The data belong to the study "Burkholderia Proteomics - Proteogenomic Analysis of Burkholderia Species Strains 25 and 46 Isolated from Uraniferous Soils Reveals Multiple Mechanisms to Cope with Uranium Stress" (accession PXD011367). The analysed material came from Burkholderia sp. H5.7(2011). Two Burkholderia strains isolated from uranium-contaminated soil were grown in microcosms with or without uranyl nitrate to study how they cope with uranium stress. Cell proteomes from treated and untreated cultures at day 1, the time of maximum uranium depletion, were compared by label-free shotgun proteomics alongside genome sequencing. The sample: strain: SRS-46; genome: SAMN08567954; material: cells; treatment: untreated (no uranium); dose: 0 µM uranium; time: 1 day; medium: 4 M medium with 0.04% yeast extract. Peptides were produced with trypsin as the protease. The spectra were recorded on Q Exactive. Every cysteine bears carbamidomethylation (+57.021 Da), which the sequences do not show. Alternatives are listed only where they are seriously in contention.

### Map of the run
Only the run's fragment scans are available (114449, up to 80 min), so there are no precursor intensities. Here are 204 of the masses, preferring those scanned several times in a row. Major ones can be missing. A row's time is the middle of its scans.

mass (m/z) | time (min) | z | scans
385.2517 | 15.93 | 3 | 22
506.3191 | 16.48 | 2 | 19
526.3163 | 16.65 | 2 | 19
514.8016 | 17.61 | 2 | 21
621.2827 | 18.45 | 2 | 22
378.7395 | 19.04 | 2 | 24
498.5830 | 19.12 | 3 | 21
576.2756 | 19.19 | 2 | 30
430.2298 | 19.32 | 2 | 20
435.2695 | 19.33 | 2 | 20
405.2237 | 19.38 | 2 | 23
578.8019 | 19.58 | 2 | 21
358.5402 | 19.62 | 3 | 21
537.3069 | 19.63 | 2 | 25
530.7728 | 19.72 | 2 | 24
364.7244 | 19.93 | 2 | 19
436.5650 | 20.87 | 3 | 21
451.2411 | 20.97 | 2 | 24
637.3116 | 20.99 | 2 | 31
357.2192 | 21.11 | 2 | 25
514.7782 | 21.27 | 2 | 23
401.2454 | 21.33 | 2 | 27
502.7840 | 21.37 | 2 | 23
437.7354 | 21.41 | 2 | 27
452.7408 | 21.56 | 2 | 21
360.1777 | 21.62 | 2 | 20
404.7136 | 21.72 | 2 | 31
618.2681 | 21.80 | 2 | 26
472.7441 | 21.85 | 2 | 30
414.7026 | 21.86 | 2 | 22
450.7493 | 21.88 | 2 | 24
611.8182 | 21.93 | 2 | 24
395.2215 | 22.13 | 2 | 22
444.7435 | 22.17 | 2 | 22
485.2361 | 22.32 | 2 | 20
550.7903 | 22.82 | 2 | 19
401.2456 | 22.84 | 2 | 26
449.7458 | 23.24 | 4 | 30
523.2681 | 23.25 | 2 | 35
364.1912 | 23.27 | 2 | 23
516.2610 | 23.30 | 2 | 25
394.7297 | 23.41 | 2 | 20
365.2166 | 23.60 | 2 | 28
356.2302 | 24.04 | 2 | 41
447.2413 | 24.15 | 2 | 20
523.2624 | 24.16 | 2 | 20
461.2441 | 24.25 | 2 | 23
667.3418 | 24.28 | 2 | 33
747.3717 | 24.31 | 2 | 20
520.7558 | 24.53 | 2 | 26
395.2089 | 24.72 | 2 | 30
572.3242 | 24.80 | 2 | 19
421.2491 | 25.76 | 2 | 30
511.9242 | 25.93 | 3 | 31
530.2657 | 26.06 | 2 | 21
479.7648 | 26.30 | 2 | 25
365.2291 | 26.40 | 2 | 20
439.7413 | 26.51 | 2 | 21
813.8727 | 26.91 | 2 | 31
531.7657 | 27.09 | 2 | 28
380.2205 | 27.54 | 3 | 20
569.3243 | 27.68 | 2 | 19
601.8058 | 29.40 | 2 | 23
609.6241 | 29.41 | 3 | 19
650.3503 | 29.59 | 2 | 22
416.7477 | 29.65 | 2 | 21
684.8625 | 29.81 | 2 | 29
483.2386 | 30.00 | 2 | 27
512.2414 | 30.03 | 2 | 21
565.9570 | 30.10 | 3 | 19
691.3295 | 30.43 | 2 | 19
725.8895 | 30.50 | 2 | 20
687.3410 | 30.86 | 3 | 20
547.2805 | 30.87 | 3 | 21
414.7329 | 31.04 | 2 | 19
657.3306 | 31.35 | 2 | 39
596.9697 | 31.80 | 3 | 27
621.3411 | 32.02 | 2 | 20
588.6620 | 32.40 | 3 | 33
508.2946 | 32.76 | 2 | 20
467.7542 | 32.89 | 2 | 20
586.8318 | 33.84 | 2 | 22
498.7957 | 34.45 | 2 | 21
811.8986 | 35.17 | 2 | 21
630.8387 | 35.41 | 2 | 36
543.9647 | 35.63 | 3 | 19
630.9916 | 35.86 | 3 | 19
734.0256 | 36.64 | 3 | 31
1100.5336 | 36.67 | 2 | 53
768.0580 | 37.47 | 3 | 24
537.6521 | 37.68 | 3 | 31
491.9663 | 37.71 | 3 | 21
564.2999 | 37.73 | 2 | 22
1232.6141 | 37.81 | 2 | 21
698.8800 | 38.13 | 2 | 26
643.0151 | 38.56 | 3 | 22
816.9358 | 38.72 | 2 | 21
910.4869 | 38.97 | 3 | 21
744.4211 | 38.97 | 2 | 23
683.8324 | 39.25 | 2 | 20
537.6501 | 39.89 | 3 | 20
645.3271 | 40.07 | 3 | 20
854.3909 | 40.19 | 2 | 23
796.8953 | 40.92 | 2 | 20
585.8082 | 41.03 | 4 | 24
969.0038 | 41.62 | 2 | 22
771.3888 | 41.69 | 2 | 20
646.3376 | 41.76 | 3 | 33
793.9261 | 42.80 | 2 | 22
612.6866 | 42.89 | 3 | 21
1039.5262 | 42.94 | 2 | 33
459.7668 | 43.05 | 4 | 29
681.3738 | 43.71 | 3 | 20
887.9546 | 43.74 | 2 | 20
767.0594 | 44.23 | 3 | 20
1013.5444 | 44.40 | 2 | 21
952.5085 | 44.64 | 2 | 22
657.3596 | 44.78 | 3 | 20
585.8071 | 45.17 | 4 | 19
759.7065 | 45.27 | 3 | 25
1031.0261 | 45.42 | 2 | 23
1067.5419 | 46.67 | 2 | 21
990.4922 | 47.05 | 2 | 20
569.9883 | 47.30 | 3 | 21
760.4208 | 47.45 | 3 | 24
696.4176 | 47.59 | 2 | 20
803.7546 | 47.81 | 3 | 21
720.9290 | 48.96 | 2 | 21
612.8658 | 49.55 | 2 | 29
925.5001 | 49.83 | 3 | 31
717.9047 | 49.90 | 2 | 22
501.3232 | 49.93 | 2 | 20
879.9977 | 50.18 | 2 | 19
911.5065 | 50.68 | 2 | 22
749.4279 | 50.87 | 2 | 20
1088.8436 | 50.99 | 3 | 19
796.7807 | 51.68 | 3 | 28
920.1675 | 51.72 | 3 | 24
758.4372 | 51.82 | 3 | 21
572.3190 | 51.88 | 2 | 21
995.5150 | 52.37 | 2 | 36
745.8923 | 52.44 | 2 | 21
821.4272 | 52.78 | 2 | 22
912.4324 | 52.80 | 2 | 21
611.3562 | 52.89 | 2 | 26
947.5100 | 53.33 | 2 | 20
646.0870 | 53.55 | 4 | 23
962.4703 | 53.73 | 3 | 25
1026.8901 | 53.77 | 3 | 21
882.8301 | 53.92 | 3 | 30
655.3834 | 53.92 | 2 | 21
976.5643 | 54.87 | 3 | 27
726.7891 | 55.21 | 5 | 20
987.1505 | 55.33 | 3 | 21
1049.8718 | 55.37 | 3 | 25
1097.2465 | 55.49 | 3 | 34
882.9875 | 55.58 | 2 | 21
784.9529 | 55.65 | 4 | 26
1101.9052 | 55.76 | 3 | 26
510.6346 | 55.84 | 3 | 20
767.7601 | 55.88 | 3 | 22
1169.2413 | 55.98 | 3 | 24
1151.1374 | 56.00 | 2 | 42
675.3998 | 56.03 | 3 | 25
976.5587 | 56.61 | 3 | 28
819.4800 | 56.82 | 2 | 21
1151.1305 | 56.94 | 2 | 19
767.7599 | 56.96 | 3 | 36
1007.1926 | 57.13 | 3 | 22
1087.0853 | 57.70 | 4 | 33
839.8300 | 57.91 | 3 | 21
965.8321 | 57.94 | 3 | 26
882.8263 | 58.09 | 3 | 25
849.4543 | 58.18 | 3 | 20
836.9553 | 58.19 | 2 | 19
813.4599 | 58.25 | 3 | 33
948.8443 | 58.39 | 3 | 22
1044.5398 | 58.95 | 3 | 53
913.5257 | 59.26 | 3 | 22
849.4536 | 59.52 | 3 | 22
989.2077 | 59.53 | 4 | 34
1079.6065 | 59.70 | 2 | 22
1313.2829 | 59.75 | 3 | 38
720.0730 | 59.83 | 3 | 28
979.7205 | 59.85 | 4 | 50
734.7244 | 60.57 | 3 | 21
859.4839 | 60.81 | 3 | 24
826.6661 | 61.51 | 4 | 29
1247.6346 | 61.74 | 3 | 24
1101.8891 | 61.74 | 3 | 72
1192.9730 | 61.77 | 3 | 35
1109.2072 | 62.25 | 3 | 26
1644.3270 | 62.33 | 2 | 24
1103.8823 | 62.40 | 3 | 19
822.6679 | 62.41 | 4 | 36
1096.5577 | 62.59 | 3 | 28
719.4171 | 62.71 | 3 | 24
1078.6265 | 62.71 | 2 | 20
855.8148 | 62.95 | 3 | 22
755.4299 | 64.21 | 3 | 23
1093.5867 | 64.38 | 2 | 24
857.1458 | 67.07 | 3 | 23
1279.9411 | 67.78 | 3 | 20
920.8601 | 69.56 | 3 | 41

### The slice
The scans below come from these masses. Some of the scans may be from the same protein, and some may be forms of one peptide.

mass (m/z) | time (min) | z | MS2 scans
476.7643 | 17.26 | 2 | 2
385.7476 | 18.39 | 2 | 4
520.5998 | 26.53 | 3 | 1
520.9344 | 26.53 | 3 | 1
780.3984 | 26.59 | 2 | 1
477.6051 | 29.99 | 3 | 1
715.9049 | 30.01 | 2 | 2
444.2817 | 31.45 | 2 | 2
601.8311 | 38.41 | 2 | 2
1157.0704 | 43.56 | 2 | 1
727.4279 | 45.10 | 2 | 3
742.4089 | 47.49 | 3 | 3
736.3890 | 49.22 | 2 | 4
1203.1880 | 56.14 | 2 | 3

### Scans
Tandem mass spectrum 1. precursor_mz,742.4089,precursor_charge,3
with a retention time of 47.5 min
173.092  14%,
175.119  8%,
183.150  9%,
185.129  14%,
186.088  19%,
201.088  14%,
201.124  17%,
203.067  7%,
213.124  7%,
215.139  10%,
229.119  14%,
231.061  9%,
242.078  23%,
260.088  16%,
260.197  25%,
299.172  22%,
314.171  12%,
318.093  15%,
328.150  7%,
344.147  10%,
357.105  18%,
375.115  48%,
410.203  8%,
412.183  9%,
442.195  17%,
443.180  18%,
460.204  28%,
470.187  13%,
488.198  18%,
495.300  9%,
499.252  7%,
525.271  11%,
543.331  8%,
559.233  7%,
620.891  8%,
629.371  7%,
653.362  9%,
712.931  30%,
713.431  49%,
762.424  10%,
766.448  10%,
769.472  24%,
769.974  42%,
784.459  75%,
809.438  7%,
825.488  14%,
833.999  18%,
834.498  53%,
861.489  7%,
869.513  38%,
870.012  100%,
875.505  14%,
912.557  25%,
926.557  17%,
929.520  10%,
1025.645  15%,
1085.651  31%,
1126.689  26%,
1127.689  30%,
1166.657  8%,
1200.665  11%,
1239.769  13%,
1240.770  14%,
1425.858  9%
Top candidate: GSDDLAELGQLTLKPEANIIK [high]
Protein: Isocitrate dehydrogenase [NADP] (BW685_07215, A0A1R1JEN1, Burkholderia ubonensis)
Peaks accounted for: {"y2": 260.197, "y7": 784.459, "y8": 912.557, "y9": 1025.645, "y10": 1126.689, "y11": 1239.769, "y13 2+": 712.931, "y14 2+": 769.472, "y15 2+": 833.999, "y16 2+": 869.513, "b3": 260.088, "b4": 375.115, "b5": 488.198, "b6": 559.233, "y7-H2O": 766.448, "y15-NH3 2+": 825.488, "b3-H2O": 242.078, "b4-H2O": 357.105, "b5-H2O": 470.187, "a5": 460.204, "int(LGQ)": 299.172, "int(LAE)": 314.171, "int(SDD)": 318.093, "int(DDL)": 344.147, "int(PEAN)": 412.183, "int(PEANI)": 525.271, "y13 2+ iso1": 713.431, "y14 2+ iso1": 769.974, "y10 iso1": 1127.689, "y11 iso1": 1240.770}

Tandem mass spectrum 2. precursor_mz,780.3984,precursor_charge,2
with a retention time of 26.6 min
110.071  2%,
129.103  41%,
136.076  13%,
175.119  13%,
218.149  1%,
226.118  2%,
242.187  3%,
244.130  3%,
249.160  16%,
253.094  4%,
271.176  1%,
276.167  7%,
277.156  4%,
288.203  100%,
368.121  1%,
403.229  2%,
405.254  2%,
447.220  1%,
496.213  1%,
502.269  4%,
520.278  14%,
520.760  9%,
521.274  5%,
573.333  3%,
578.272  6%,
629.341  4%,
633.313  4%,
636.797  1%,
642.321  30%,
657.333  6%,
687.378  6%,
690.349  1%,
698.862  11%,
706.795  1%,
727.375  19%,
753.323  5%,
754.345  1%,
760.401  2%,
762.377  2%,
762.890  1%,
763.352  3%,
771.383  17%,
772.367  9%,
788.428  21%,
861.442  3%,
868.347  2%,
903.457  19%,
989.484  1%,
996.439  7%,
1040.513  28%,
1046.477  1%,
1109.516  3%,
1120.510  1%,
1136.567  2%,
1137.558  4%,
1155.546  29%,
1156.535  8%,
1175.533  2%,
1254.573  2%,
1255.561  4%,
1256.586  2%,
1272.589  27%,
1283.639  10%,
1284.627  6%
Top candidate: YLKDHDTNGLDIR [high]
Protein: Isocitrate dehydrogenase [NADP] (BW685_07215, A0A1R1JEN1, Burkholderia ubonensis)
Peaks accounted for: {"y1": 175.119, "y2": 288.203, "y3": 403.229, "y5": 573.333, "y6": 687.378, "y7": 788.428, "y8": 903.457, "y9": 1040.513, "y9 2+": 520.760, "y10": 1155.546, "y10 2+": 578.272, "y11": 1283.639, "y11 2+": 642.321, "y12 2+": 698.862, "b2": 277.156, "b3": 405.254, "b4": 520.278, "b5": 657.333, "b6": 772.367, "b11": 1272.589, "b11 2+": 636.797, "y2-NH3": 271.176, "y11-H2O 2+": 633.313, "y12-NH3 2+": 690.349, "b4-H2O": 502.269, "b6-H2O": 754.345, "b11-H2O": 1254.573, "b11-NH3": 1255.561, "a2": 249.160, "a5": 629.341, "p-H2O 2+": 771.383, "int(LK)": 242.187, "int(KD)": 244.130, "int(DH)": 253.094, "int(DHD)": 368.121, "int(KDHD)": 496.213, "H immonium": 110.071, "Y immonium": 136.076}

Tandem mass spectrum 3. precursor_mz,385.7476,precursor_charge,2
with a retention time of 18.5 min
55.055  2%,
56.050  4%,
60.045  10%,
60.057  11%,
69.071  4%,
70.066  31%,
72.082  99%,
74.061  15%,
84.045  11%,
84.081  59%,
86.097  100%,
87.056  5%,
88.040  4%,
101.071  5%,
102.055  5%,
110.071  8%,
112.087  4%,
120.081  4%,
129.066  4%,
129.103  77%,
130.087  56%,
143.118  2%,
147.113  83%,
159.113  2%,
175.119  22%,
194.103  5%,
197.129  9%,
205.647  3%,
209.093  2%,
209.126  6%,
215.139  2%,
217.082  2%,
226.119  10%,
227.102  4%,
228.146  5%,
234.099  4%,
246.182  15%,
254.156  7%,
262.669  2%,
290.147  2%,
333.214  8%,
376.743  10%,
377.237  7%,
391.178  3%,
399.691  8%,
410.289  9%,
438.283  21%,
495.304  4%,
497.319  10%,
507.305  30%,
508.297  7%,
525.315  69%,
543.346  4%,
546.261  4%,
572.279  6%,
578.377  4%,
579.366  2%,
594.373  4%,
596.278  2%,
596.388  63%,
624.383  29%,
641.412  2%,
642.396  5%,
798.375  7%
Top candidate: RAPLSVK [high]
Protein: Isocitrate dehydrogenase [NADP] (BW685_07215, A0A1R1JEN1, Burkholderia ubonensis)
Peaks accounted for: {"y1": 147.113, "y2": 246.182, "y3": 333.214, "y5": 543.346, "b2": 228.146, "b4": 438.283, "b5": 525.315, "b6": 624.383, "y1-H2O": 129.103, "y1-NH3": 130.087, "y4-NH3 2+": 215.139, "b5-H2O": 507.305, "b5-H2O 2+": 254.156, "a4": 410.289, "a5": 497.319, "a6": 596.388, "p-H2O 2+": 376.743, "p-NH3 2+": 377.237, "S immonium": 60.045, "P immonium": 70.066, "V immonium": 72.082, "K-NH3 immonium": 84.081, "L/I immonium": 86.097, "R-NH3 immonium": 112.087}

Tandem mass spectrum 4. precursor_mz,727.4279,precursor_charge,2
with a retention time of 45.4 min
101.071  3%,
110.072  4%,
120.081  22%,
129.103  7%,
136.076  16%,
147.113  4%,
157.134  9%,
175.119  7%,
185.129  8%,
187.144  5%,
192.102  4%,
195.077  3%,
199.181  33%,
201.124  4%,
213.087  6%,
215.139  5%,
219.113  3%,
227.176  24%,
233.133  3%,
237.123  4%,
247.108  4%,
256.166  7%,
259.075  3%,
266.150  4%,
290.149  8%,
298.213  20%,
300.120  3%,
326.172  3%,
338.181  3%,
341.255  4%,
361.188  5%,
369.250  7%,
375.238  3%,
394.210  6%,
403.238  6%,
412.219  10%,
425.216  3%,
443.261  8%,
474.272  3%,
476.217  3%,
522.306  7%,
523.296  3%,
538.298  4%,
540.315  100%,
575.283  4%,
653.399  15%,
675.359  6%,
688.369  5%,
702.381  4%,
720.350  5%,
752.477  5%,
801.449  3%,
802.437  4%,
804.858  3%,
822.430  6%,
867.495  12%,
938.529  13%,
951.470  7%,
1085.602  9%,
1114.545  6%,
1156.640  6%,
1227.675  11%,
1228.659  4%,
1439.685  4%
Top candidate: unidentified

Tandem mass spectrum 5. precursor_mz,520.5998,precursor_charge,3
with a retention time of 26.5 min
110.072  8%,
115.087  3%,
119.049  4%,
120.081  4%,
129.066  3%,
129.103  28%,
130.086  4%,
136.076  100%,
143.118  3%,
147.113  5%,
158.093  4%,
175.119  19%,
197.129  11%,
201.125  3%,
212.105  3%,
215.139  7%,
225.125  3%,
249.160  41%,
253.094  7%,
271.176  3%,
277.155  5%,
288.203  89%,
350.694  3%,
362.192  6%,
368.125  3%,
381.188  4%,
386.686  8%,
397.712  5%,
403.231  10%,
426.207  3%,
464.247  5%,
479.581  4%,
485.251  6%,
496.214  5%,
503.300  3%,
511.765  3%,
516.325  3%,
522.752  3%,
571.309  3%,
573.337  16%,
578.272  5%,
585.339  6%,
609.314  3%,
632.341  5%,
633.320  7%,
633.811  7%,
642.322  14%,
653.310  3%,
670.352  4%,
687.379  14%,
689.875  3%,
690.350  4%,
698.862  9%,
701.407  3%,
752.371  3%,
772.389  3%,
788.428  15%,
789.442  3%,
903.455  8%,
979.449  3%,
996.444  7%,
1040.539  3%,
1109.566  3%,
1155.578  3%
Same neutral mass as scan 2, at another charge and at about the same time. Shared peaks include that scan's y3, y5, y6, y7, y8, y10 2+, y11 2+ and y12 2+.
Top candidate: YLKDHDTNGLDIR [high]
Protein: Isocitrate dehydrogenase [NADP] (BW685_07215, A0A1R1JEN1, Burkholderia ubonensis)
Peaks accounted for: {"y1": 175.119, "y2": 288.203, "y3": 403.231, "y5": 573.337, "y6": 687.379, "y7": 788.428, "y8": 903.455, "y10 2+": 578.272, "y11 2+": 642.322, "y12 2+": 698.862, "b2": 277.155, "b6 2+": 386.686, "y1-NH3": 158.093, "y2-NH3": 271.176, "y6-NH3": 670.352, "y11-H2O 2+": 633.320, "y11-NH3 2+": 633.811, "y12-NH3 2+": 690.350, "a2": 249.160, "int(DH)": 253.094, "int(KDH)": 381.188, "int(KDHD)": 496.214, "H immonium": 110.072, "Y immonium": 136.076}

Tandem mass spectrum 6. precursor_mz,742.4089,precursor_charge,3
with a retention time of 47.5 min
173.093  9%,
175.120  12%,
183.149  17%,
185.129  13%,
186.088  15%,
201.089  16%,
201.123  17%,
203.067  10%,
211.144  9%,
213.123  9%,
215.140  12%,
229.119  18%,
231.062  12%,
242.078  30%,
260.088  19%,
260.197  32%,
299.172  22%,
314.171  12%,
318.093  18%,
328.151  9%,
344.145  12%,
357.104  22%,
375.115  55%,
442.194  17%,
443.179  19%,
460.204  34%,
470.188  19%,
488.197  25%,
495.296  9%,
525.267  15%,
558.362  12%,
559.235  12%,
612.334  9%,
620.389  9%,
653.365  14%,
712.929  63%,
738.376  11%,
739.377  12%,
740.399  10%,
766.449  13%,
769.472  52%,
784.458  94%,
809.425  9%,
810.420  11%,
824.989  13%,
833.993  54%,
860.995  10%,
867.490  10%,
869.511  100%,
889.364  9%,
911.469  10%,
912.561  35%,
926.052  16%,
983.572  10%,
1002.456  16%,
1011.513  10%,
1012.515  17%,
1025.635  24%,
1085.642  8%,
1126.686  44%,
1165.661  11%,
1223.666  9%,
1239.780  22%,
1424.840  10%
Same precursor as scan 1 and at about the same time. The peaks in common include that scan's y8, y9, y10, y11, y13 2+, y14 2+, y15 2+ and y16 2+.
Top candidate: GSDDLAELGQLTLKPEANIIK [high]
Protein: Isocitrate dehydrogenase [NADP] (BW685_07215, A0A1R1JEN1, Burkholderia ubonensis)
Peaks accounted for: {"y2": 260.197, "y5": 558.362, "y7": 784.458, "y8": 912.561, "y9": 1025.635, "y10": 1126.686, "y11": 1239.780, "y11 2+": 620.389, "y13": 1424.840, "y13 2+": 712.929, "y14 2+": 769.472, "y15 2+": 833.993, "y16 2+": 869.511, "y17 2+": 926.052, "y18 2+": 983.572, "b3": 260.088, "b4": 375.115, "b5": 488.197, "b6": 559.235, "y7-H2O": 766.449, "y15-H2O 2+": 824.989, "y16-NH3 2+": 860.995, "b3-H2O": 242.078, "b4-H2O": 357.104, "b5-H2O": 470.188, "a5": 460.204, "int(AE-CO)": 173.093, "int(LA)": 185.129, "int(GQ)": 186.088, "int(AE)": 201.089, "int(DL-CO)": 201.123, "int(SD)": 203.067, "int(LT)": 215.140, "int(DL)": 229.119, "int(DD)": 231.062, "int(LGQ)": 299.172, "int(LAE)": 314.171, "int(SDD)": 318.093, "int(DDL)": 344.145, "int(PEANI)": 525.267}

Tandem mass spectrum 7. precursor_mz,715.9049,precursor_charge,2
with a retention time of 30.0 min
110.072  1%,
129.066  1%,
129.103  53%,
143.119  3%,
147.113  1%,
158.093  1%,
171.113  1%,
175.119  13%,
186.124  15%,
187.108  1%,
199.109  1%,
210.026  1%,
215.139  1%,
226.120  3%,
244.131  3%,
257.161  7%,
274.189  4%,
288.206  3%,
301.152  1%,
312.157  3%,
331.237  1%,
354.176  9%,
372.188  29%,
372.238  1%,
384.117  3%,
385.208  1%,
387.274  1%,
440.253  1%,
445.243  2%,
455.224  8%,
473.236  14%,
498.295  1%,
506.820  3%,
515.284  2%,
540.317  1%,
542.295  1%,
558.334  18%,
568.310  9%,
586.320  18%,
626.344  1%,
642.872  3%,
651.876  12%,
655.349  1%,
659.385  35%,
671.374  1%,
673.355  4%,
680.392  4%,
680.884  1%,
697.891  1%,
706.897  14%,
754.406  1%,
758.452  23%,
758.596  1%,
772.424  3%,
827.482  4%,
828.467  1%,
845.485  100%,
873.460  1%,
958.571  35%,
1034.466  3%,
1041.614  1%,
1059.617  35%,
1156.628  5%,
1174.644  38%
Top candidate: AGKDTISVTGNVLR [high]
Protein: Isocitrate dehydrogenase [NADP] (BW685_07215, A0A1R1JEN1, Burkholderia ubonensis)
Peaks accounted for: {"y1": 175.119, "y2": 288.206, "y3": 387.274, "y5": 558.334, "y6": 659.385, "y7": 758.452, "y8": 845.485, "y9": 958.571, "y10": 1059.617, "y11": 1174.644, "y12 2+": 651.876, "b2": 129.066, "b3": 257.161, "b4": 372.188, "b5": 473.236, "b6": 586.320, "b7": 673.355, "b8": 772.424, "y1-NH3": 158.093, "y8-H2O": 827.482, "y10-H2O": 1041.614, "y11-H2O": 1156.628, "y12-H2O 2+": 642.872, "y13-H2O 2+": 671.374, "b4-H2O": 354.176, "b5-H2O": 455.224, "b6-H2O": 568.310, "b8-H2O": 754.406, "a5": 445.243, "p-H2O 2+": 706.897, "int(GK)": 186.124, "int(SV)": 187.108, "int(TI)": 215.139, "int(KD)": 244.131, "int(GKD)": 301.152}

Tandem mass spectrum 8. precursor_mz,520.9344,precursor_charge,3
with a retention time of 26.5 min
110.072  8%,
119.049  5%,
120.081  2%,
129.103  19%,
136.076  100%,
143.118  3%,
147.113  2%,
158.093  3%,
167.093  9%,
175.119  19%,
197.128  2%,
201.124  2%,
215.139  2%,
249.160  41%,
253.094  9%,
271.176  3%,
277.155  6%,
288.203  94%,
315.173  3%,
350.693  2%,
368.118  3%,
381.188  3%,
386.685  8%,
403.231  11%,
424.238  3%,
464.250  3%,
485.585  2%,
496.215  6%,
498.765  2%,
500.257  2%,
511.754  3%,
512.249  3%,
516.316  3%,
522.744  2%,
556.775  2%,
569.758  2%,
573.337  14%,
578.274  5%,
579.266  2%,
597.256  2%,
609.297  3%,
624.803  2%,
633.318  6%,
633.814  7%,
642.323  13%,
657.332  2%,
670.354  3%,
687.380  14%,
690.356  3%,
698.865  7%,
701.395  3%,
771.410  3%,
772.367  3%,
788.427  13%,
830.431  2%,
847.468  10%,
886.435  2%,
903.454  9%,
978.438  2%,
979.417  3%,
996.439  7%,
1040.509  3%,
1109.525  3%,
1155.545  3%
Top candidate: YLKDHDTNGLDIR picked at isotope +1 [high]
Protein: Isocitrate dehydrogenase [NADP] (BW685_07215, A0A1R1JEN1, Burkholderia ubonensis)
Peaks accounted for: {"y1": 175.119, "y2": 288.203, "y3": 403.231, "y4": 516.316, "y5": 573.337, "y6": 687.380, "y7": 788.427, "y8": 903.454, "y9": 1040.509, "y10": 1155.545, "y10 2+": 578.274, "y11 2+": 642.323, "y12 2+": 698.865, "b2": 277.155, "b5": 657.332, "b6": 772.367, "b6 2+": 386.685, "b9 2+": 522.744, "y1-NH3": 158.093, "y2-NH3": 271.176, "y6-NH3": 670.354, "y8-NH3": 886.435, "y9-H2O 2+": 511.754, "y9-NH3 2+": 512.249, "y10-NH3 2+": 569.758, "y11-H2O 2+": 633.318, "y11-NH3 2+": 633.814, "y12-NH3 2+": 690.356, "a2": 249.160, "int(DH)": 253.094, "int(DHD)": 368.118, "int(KDH)": 381.188, "int(KDHD)": 496.215, "H immonium": 110.072, "Y immonium": 136.076}

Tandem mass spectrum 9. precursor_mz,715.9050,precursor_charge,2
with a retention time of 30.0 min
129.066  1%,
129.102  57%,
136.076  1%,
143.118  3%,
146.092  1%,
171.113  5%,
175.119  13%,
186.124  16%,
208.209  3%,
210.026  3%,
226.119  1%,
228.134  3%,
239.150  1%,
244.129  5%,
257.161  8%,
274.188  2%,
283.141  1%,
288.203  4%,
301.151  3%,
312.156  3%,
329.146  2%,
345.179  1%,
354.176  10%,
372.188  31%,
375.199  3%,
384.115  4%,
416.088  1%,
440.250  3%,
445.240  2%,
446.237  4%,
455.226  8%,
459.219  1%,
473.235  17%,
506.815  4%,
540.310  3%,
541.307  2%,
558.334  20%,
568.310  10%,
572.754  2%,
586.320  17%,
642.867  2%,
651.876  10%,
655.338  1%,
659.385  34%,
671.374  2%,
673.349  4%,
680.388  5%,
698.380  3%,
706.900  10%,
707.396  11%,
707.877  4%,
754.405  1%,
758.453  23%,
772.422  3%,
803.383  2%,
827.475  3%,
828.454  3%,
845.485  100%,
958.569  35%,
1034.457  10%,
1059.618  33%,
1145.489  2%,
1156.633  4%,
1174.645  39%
Same precursor as scan 7 and at about the same time. The peaks in common include that scan's y5, y6, y7, y8, y9, y10, y11 and y12 2+.
Top candidate: AGKDTISVTGNVLR [high]
Protein: Isocitrate dehydrogenase [NADP] (BW685_07215, A0A1R1JEN1, Burkholderia ubonensis)
Peaks accounted for: {"y1": 175.119, "y2": 288.203, "y5": 558.334, "y6": 659.385, "y7": 758.453, "y8": 845.485, "y9": 958.569, "y10": 1059.618, "y11": 1174.645, "y12 2+": 651.876, "y13 2+": 680.388, "b2": 129.066, "b3": 257.161, "b4": 372.188, "b5": 473.235, "b6": 586.320, "b7": 673.349, "b8": 772.422, "y5-NH3": 541.307, "y8-H2O": 827.475, "y8-NH3": 828.454, "y11-H2O": 1156.633, "y12-H2O 2+": 642.867, "y13-H2O 2+": 671.374, "b3-H2O": 239.150, "b4-H2O": 354.176, "b5-H2O": 455.226, "b6-H2O": 568.310, "b7-H2O": 655.338, "b8-H2O": 754.405, "a5": 445.240, "p-H2O 2+": 706.900, "p-NH3 2+": 707.396, "int(GK)": 186.124, "int(KD)": 244.129, "int(GKD)": 301.151, "int(KDT)": 345.179}

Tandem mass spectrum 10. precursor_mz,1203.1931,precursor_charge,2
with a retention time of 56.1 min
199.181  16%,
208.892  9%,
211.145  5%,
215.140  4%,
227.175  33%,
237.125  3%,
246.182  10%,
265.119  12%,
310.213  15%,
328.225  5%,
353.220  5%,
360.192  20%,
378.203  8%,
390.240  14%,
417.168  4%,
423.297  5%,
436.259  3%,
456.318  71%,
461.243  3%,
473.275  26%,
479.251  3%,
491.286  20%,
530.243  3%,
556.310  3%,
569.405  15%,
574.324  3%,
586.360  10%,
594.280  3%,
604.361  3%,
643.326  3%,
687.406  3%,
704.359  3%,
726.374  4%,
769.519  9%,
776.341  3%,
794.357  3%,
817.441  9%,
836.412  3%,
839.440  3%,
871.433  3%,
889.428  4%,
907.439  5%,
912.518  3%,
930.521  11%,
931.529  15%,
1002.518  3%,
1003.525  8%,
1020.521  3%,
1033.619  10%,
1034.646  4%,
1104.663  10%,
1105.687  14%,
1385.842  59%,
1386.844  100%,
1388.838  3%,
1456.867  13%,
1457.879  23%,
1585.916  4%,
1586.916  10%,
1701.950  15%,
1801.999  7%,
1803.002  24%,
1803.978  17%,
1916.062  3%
Top candidate: IIYTLTDEAPALATYSLLPIVK [high]
Protein: Isocitrate dehydrogenase [NADP] (BW685_07215, A0A1R1JEN1, Burkholderia ubonensis)
Peaks accounted for: {"y2": 246.182, "y4": 456.318, "y5": 569.405, "y7": 769.519, "y9": 1033.619, "y10": 1104.663, "y13": 1385.842, "y14": 1456.867, "y15": 1585.916, "y17": 1801.999, "b2": 227.175, "b3": 390.240, "b4": 491.286, "b5": 604.361, "b9": 1020.521, "b4-H2O": 473.275, "b5-H2O": 586.360, "b6-H2O": 687.406, "b9-H2O": 1002.518, "a2": 199.181, "int(LP)": 211.145, "int(TL)": 215.140, "int(YT-CO)": 237.125, "int(YT)": 265.119, "int(PIV)": 310.213, "int(APAL)": 353.220, "int(IYT-H2O)": 360.192, "int(IYT)": 378.203, "int(LPIV)": 423.297, "int(YTLT)": 479.251, "y13 iso1": 1386.844}

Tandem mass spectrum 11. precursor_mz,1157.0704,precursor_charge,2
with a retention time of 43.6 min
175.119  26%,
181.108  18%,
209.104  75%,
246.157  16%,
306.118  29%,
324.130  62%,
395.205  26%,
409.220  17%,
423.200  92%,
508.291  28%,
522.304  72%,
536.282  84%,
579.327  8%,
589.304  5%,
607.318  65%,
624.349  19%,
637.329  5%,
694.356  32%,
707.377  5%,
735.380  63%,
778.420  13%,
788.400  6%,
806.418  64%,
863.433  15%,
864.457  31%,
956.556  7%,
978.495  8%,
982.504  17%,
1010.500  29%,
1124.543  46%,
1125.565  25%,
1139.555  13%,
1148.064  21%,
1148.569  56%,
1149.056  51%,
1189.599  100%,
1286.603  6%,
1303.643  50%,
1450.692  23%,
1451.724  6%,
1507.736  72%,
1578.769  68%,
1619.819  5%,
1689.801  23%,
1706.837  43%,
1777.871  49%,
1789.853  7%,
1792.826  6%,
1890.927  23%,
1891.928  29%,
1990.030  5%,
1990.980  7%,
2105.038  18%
Top candidate: HADVLAQAGFNPNNGIGDLYAR [high]
Protein: a variant or close relative of Isocitrate dehydrogenase [NADP] (BW685_07215, A0A1R1JEN1, Burkholderia ubonensis)
Peaks accounted for: {"y1": 175.119, "y2": 246.157, "y3": 409.220, "y4": 522.304, "y5": 637.329, "y6": 694.356, "y8": 864.457, "y9": 978.495, "y11": 1189.599, "y12": 1303.643, "y13": 1450.692, "y14": 1507.736, "y15": 1578.769, "y16": 1706.837, "y17": 1777.871, "y18": 1890.927, "y19": 1990.030, "y20": 2105.038, "b2": 209.104, "b3": 324.130, "b4": 423.200, "b5": 536.282, "b6": 607.318, "b7": 735.380, "b8": 806.418, "b9": 863.433, "b10": 1010.500, "b11": 1124.543, "b16": 1619.819, "y12-NH3": 1286.603, "y16-NH3": 1689.801, "b3-H2O": 306.118, "b6-H2O": 589.304, "b8-H2O": 788.400, "a2": 181.108, "a4": 395.205, "a5": 508.291, "a6": 579.327, "a8": 778.420, "p-H2O 2+": 1148.064, "p-NH3 2+": 1148.569, "y18 iso1": 1891.928}

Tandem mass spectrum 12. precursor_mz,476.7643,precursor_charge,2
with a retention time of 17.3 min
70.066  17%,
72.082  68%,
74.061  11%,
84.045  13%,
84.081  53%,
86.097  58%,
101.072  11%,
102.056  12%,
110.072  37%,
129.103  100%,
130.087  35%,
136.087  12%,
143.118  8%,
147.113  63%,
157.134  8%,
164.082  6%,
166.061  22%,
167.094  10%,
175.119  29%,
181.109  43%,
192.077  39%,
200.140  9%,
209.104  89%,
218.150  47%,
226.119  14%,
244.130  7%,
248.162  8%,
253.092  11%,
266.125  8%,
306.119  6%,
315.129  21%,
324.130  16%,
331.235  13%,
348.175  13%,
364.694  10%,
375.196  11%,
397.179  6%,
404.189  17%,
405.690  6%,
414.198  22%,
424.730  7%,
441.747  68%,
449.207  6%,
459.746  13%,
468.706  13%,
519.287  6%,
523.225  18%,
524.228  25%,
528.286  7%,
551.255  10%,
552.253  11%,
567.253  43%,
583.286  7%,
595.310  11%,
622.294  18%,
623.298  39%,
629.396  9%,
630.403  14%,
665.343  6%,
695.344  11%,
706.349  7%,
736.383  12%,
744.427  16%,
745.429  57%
Top candidate: AHDAQVIAK [high]
Protein: Isocitrate dehydrogenase [NADP] (BW685_07215, A0A1R1JEN1, Burkholderia ubonensis)
Peaks accounted for: {"y1": 147.113, "y2": 218.150, "y3": 331.235, "y6": 629.396, "y7": 744.427, "b2": 209.104, "b3": 324.130, "b5": 523.225, "b6": 622.294, "y1-H2O": 129.103, "y1-NH3": 130.087, "y2-H2O": 200.140, "b3-H2O": 306.119, "a2": 181.109, "int(DAQ)": 315.129, "int(DAQV)": 414.198, "V immonium": 72.082, "Q-NH3 immonium": 84.045, "K-NH3 immonium": 84.081, "L/I immonium": 86.097, "Q immonium": 101.072, "H immonium": 110.072}

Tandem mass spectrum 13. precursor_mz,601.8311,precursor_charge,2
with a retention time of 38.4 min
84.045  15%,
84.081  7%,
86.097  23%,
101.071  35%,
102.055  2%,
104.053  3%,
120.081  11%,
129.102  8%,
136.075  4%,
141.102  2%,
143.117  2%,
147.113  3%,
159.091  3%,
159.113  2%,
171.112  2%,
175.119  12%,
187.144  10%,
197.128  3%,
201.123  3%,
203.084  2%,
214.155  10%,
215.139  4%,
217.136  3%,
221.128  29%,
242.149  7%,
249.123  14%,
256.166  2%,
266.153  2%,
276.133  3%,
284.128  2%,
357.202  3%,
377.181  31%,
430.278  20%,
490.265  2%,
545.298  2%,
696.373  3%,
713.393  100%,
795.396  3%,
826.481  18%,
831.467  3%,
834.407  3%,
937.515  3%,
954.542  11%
Top candidate: TFQIPADGVVR [high]
Protein: Isocitrate dehydrogenase [NADP] (BW685_07215, A0A1R1JEN1, Burkholderia ubonensis)
Peaks accounted for: {"y1": 175.119, "y4": 430.278, "y5": 545.298, "y7": 713.393, "y7 2+": 357.202, "y8": 826.481, "y9": 954.542, "b2": 249.123, "b3": 377.181, "b4": 490.265, "y7-NH3": 696.373, "y9-NH3": 937.515, "a2": 221.128, "int(QI-CO)": 214.155, "int(QI)": 242.149, "int(GVV)": 256.166, "int(FQ)": 276.133, "Q-NH3 immonium": 84.045, "L/I immonium": 86.097, "Q immonium": 101.071, "F immonium": 120.081}

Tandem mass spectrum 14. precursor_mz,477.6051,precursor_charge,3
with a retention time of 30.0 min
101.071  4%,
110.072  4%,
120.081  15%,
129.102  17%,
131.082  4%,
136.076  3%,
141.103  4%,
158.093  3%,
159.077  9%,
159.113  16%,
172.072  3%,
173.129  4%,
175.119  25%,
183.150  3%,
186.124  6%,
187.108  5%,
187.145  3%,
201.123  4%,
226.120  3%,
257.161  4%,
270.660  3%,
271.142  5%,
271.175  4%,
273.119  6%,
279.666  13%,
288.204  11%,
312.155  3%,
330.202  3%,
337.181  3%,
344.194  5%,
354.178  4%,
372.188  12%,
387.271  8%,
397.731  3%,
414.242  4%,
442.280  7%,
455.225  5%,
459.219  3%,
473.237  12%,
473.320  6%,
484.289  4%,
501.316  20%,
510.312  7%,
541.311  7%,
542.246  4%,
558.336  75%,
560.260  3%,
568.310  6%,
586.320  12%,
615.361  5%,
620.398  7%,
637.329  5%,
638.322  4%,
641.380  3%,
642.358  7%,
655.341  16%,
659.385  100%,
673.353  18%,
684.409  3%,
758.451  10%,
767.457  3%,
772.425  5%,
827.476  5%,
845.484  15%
Same neutral mass as scan 7, at another charge and at about the same time. Recurring here: that scan's b8, y1, y2, y3, y5, y6, y7 and y8.
Top candidate: AGKDTISVTGNVLR [high]
Protein: Isocitrate dehydrogenase [NADP] (BW685_07215, A0A1R1JEN1, Burkholderia ubonensis)
Peaks accounted for: {"y1": 175.119, "y2": 288.204, "y3": 387.271, "y4": 501.316, "y5": 558.336, "y6": 659.385, "y7": 758.451, "y8": 845.484, "b3": 257.161, "b4": 372.188, "b5": 473.237, "b6": 586.320, "b7": 673.353, "b7 2+": 337.181, "b8": 772.425, "y1-NH3": 158.093, "y2-NH3": 271.175, "y4-NH3": 484.289, "y5-NH3": 541.311, "y6-H2O": 641.380, "y6-NH3": 642.358, "y8-H2O": 827.476, "y8-H2O 2+": 414.242, "b4-H2O": 354.178, "b5-H2O": 455.225, "b6-H2O": 568.310, "b7-H2O": 655.341, "a2": 101.071, "a4": 344.194, "int(TG-CO)": 131.082, "int(TG)": 159.077, "int(SV-CO)": 159.113, "int(GN)": 172.072, "int(IS-CO)": 173.129, "int(GK)": 186.124, "int(SV)": 187.108, "int(IS)": 201.123, "int(GNV)": 271.142, "int(TGN)": 273.119}

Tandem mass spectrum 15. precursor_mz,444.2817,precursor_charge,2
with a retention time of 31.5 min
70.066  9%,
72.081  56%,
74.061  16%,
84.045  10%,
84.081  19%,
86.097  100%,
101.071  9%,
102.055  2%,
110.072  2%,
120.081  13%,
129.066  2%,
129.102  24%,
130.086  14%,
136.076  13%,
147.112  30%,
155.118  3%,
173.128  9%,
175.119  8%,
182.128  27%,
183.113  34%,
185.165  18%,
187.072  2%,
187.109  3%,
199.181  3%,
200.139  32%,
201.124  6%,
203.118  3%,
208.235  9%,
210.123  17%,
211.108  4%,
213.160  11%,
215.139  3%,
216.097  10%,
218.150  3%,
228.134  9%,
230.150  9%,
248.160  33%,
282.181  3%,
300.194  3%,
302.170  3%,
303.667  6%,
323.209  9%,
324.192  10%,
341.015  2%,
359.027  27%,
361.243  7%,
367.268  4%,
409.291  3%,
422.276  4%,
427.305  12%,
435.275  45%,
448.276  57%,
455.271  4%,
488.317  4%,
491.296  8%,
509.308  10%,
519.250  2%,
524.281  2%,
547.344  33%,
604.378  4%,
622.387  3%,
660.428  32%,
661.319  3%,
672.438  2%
Top candidate: QVLVSLTK [high]
Protein: MarR family transcriptional regulator (E3D37_13460, A0AAX2RT57, Burkholderia cepacia)
Peaks accounted for: {"y1": 147.112, "y2": 248.160, "y3": 361.243, "y4": 448.276, "y5": 547.344, "y6": 660.428, "b2": 228.134, "y1-H2O": 129.102, "y1-NH3": 130.086, "y2-H2O": 230.150, "b2-H2O": 210.123, "b2-NH3": 211.108, "b3-H2O": 323.209, "b3-NH3": 324.192, "b4-H2O": 422.276, "b5-H2O": 509.308, "b6-H2O": 622.387, "a1": 101.071, "a2": 200.139, "p-H2O 2+": 435.275, "int(SL-CO)": 173.128, "int(SL-H2O)": 183.113, "int(VL-CO)": 185.165, "int(VS)": 187.109, "int(SL)": 201.124, "int(VL)": 213.160, "int(LT)": 215.139, "int(LVS-H2O)": 282.181, "int(LVS)": 300.194, "int(SLT)": 302.170, "V immonium": 72.081, "T immonium": 74.061, "Q-NH3 immonium": 84.045, "K-NH3 immonium": 84.081, "L/I immonium": 86.097}

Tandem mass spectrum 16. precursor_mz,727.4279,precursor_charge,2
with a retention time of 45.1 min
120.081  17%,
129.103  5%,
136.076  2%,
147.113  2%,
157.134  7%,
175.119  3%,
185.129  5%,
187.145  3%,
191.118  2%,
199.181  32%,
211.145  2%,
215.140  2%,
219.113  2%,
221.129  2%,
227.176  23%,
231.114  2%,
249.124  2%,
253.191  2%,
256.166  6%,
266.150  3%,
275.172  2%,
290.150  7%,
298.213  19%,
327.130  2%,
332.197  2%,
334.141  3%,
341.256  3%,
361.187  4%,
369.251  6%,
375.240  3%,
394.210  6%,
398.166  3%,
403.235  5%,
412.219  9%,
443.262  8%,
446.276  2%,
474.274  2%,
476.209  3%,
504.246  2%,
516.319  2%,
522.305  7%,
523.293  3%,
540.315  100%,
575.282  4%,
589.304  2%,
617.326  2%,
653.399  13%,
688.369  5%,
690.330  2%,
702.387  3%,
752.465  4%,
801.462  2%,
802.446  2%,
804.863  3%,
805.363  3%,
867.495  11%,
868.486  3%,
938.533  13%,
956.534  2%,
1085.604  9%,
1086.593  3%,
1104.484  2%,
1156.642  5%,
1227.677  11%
Top candidate: no confident match

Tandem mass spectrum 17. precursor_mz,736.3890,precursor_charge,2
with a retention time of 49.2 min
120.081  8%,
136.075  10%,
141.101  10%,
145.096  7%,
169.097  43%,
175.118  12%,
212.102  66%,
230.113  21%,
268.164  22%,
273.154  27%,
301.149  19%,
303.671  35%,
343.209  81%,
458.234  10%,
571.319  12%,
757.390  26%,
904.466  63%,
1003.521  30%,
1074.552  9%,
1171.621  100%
Top candidate: ATGAPAVFWLDPAR [high]
Protein: Isocitrate dehydrogenase [NADP] (BW685_07215, A0A1R1JEN1, Burkholderia ubonensis)
Peaks accounted for: {"y1": 175.118, "y3": 343.209, "y4": 458.234, "y5": 571.319, "y6": 757.390, "y7": 904.466, "y8": 1003.521, "y10": 1171.621, "b3": 230.113, "b4": 301.149, "b3-H2O": 212.102, "a2": 145.096, "a4": 273.154, "int(AP-CO)": 141.101, "int(AP)": 169.097, "int(PAV)": 268.164, "F immonium": 120.081}

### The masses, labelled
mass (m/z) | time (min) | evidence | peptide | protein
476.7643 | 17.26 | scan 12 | AHDAQVIAK | Isocitrate dehydrogenase [NADP] (A0A1R1JEN1)
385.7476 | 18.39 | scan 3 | RAPLSVK | Isocitrate dehydrogenase [NADP] (A0A1R1JEN1)
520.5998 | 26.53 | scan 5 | YLKDHDTNGLDIR | Isocitrate dehydrogenase [NADP] (A0A1R1JEN1)
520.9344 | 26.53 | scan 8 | YLKDHDTNGLDIR picked at isotope +1 | Isocitrate dehydrogenase [NADP] (A0A1R1JEN1)
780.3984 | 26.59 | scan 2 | YLKDHDTNGLDIR | Isocitrate dehydrogenase [NADP] (A0A1R1JEN1)
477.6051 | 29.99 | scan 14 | AGKDTISVTGNVLR | Isocitrate dehydrogenase [NADP] (A0A1R1JEN1)
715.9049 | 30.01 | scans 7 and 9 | AGKDTISVTGNVLR | Isocitrate dehydrogenase [NADP] (A0A1R1JEN1)
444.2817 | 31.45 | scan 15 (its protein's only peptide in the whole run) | QVLVSLTK | MarR family transcriptional regulator (A0AAX2RT57) (rests on one peptide)
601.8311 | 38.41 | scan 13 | TFQIPADGVVR | Isocitrate dehydrogenase [NADP] (A0A1R1JEN1)
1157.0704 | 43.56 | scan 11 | HADVLAQAGFNPNNGIGDLYAR | a variant or close relative of Isocitrate dehydrogenase [NADP] (A0A1R1JEN1)
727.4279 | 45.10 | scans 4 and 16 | not assigned | -
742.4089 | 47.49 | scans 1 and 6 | GSDDLAELGQLTLKPEANIIK | Isocitrate dehydrogenase [NADP] (A0A1R1JEN1)
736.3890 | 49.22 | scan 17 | ATGAPAVFWLDPAR | Isocitrate dehydrogenase [NADP] (A0A1R1JEN1)
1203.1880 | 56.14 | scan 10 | IIYTLTDEAPALATYSLLPIVK | Isocitrate dehydrogenase [NADP] (A0A1R1JEN1)

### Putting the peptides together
- Scans 1, 2, 3, 5, 6, 7, 8, 9, 10, 11, 12, 13, 14 and 17: 9 peptides of Isocitrate dehydrogenase [NADP] (BW685_07215, A0A1R1JEN1, Burkholderia ubonensis) or of its close relatives.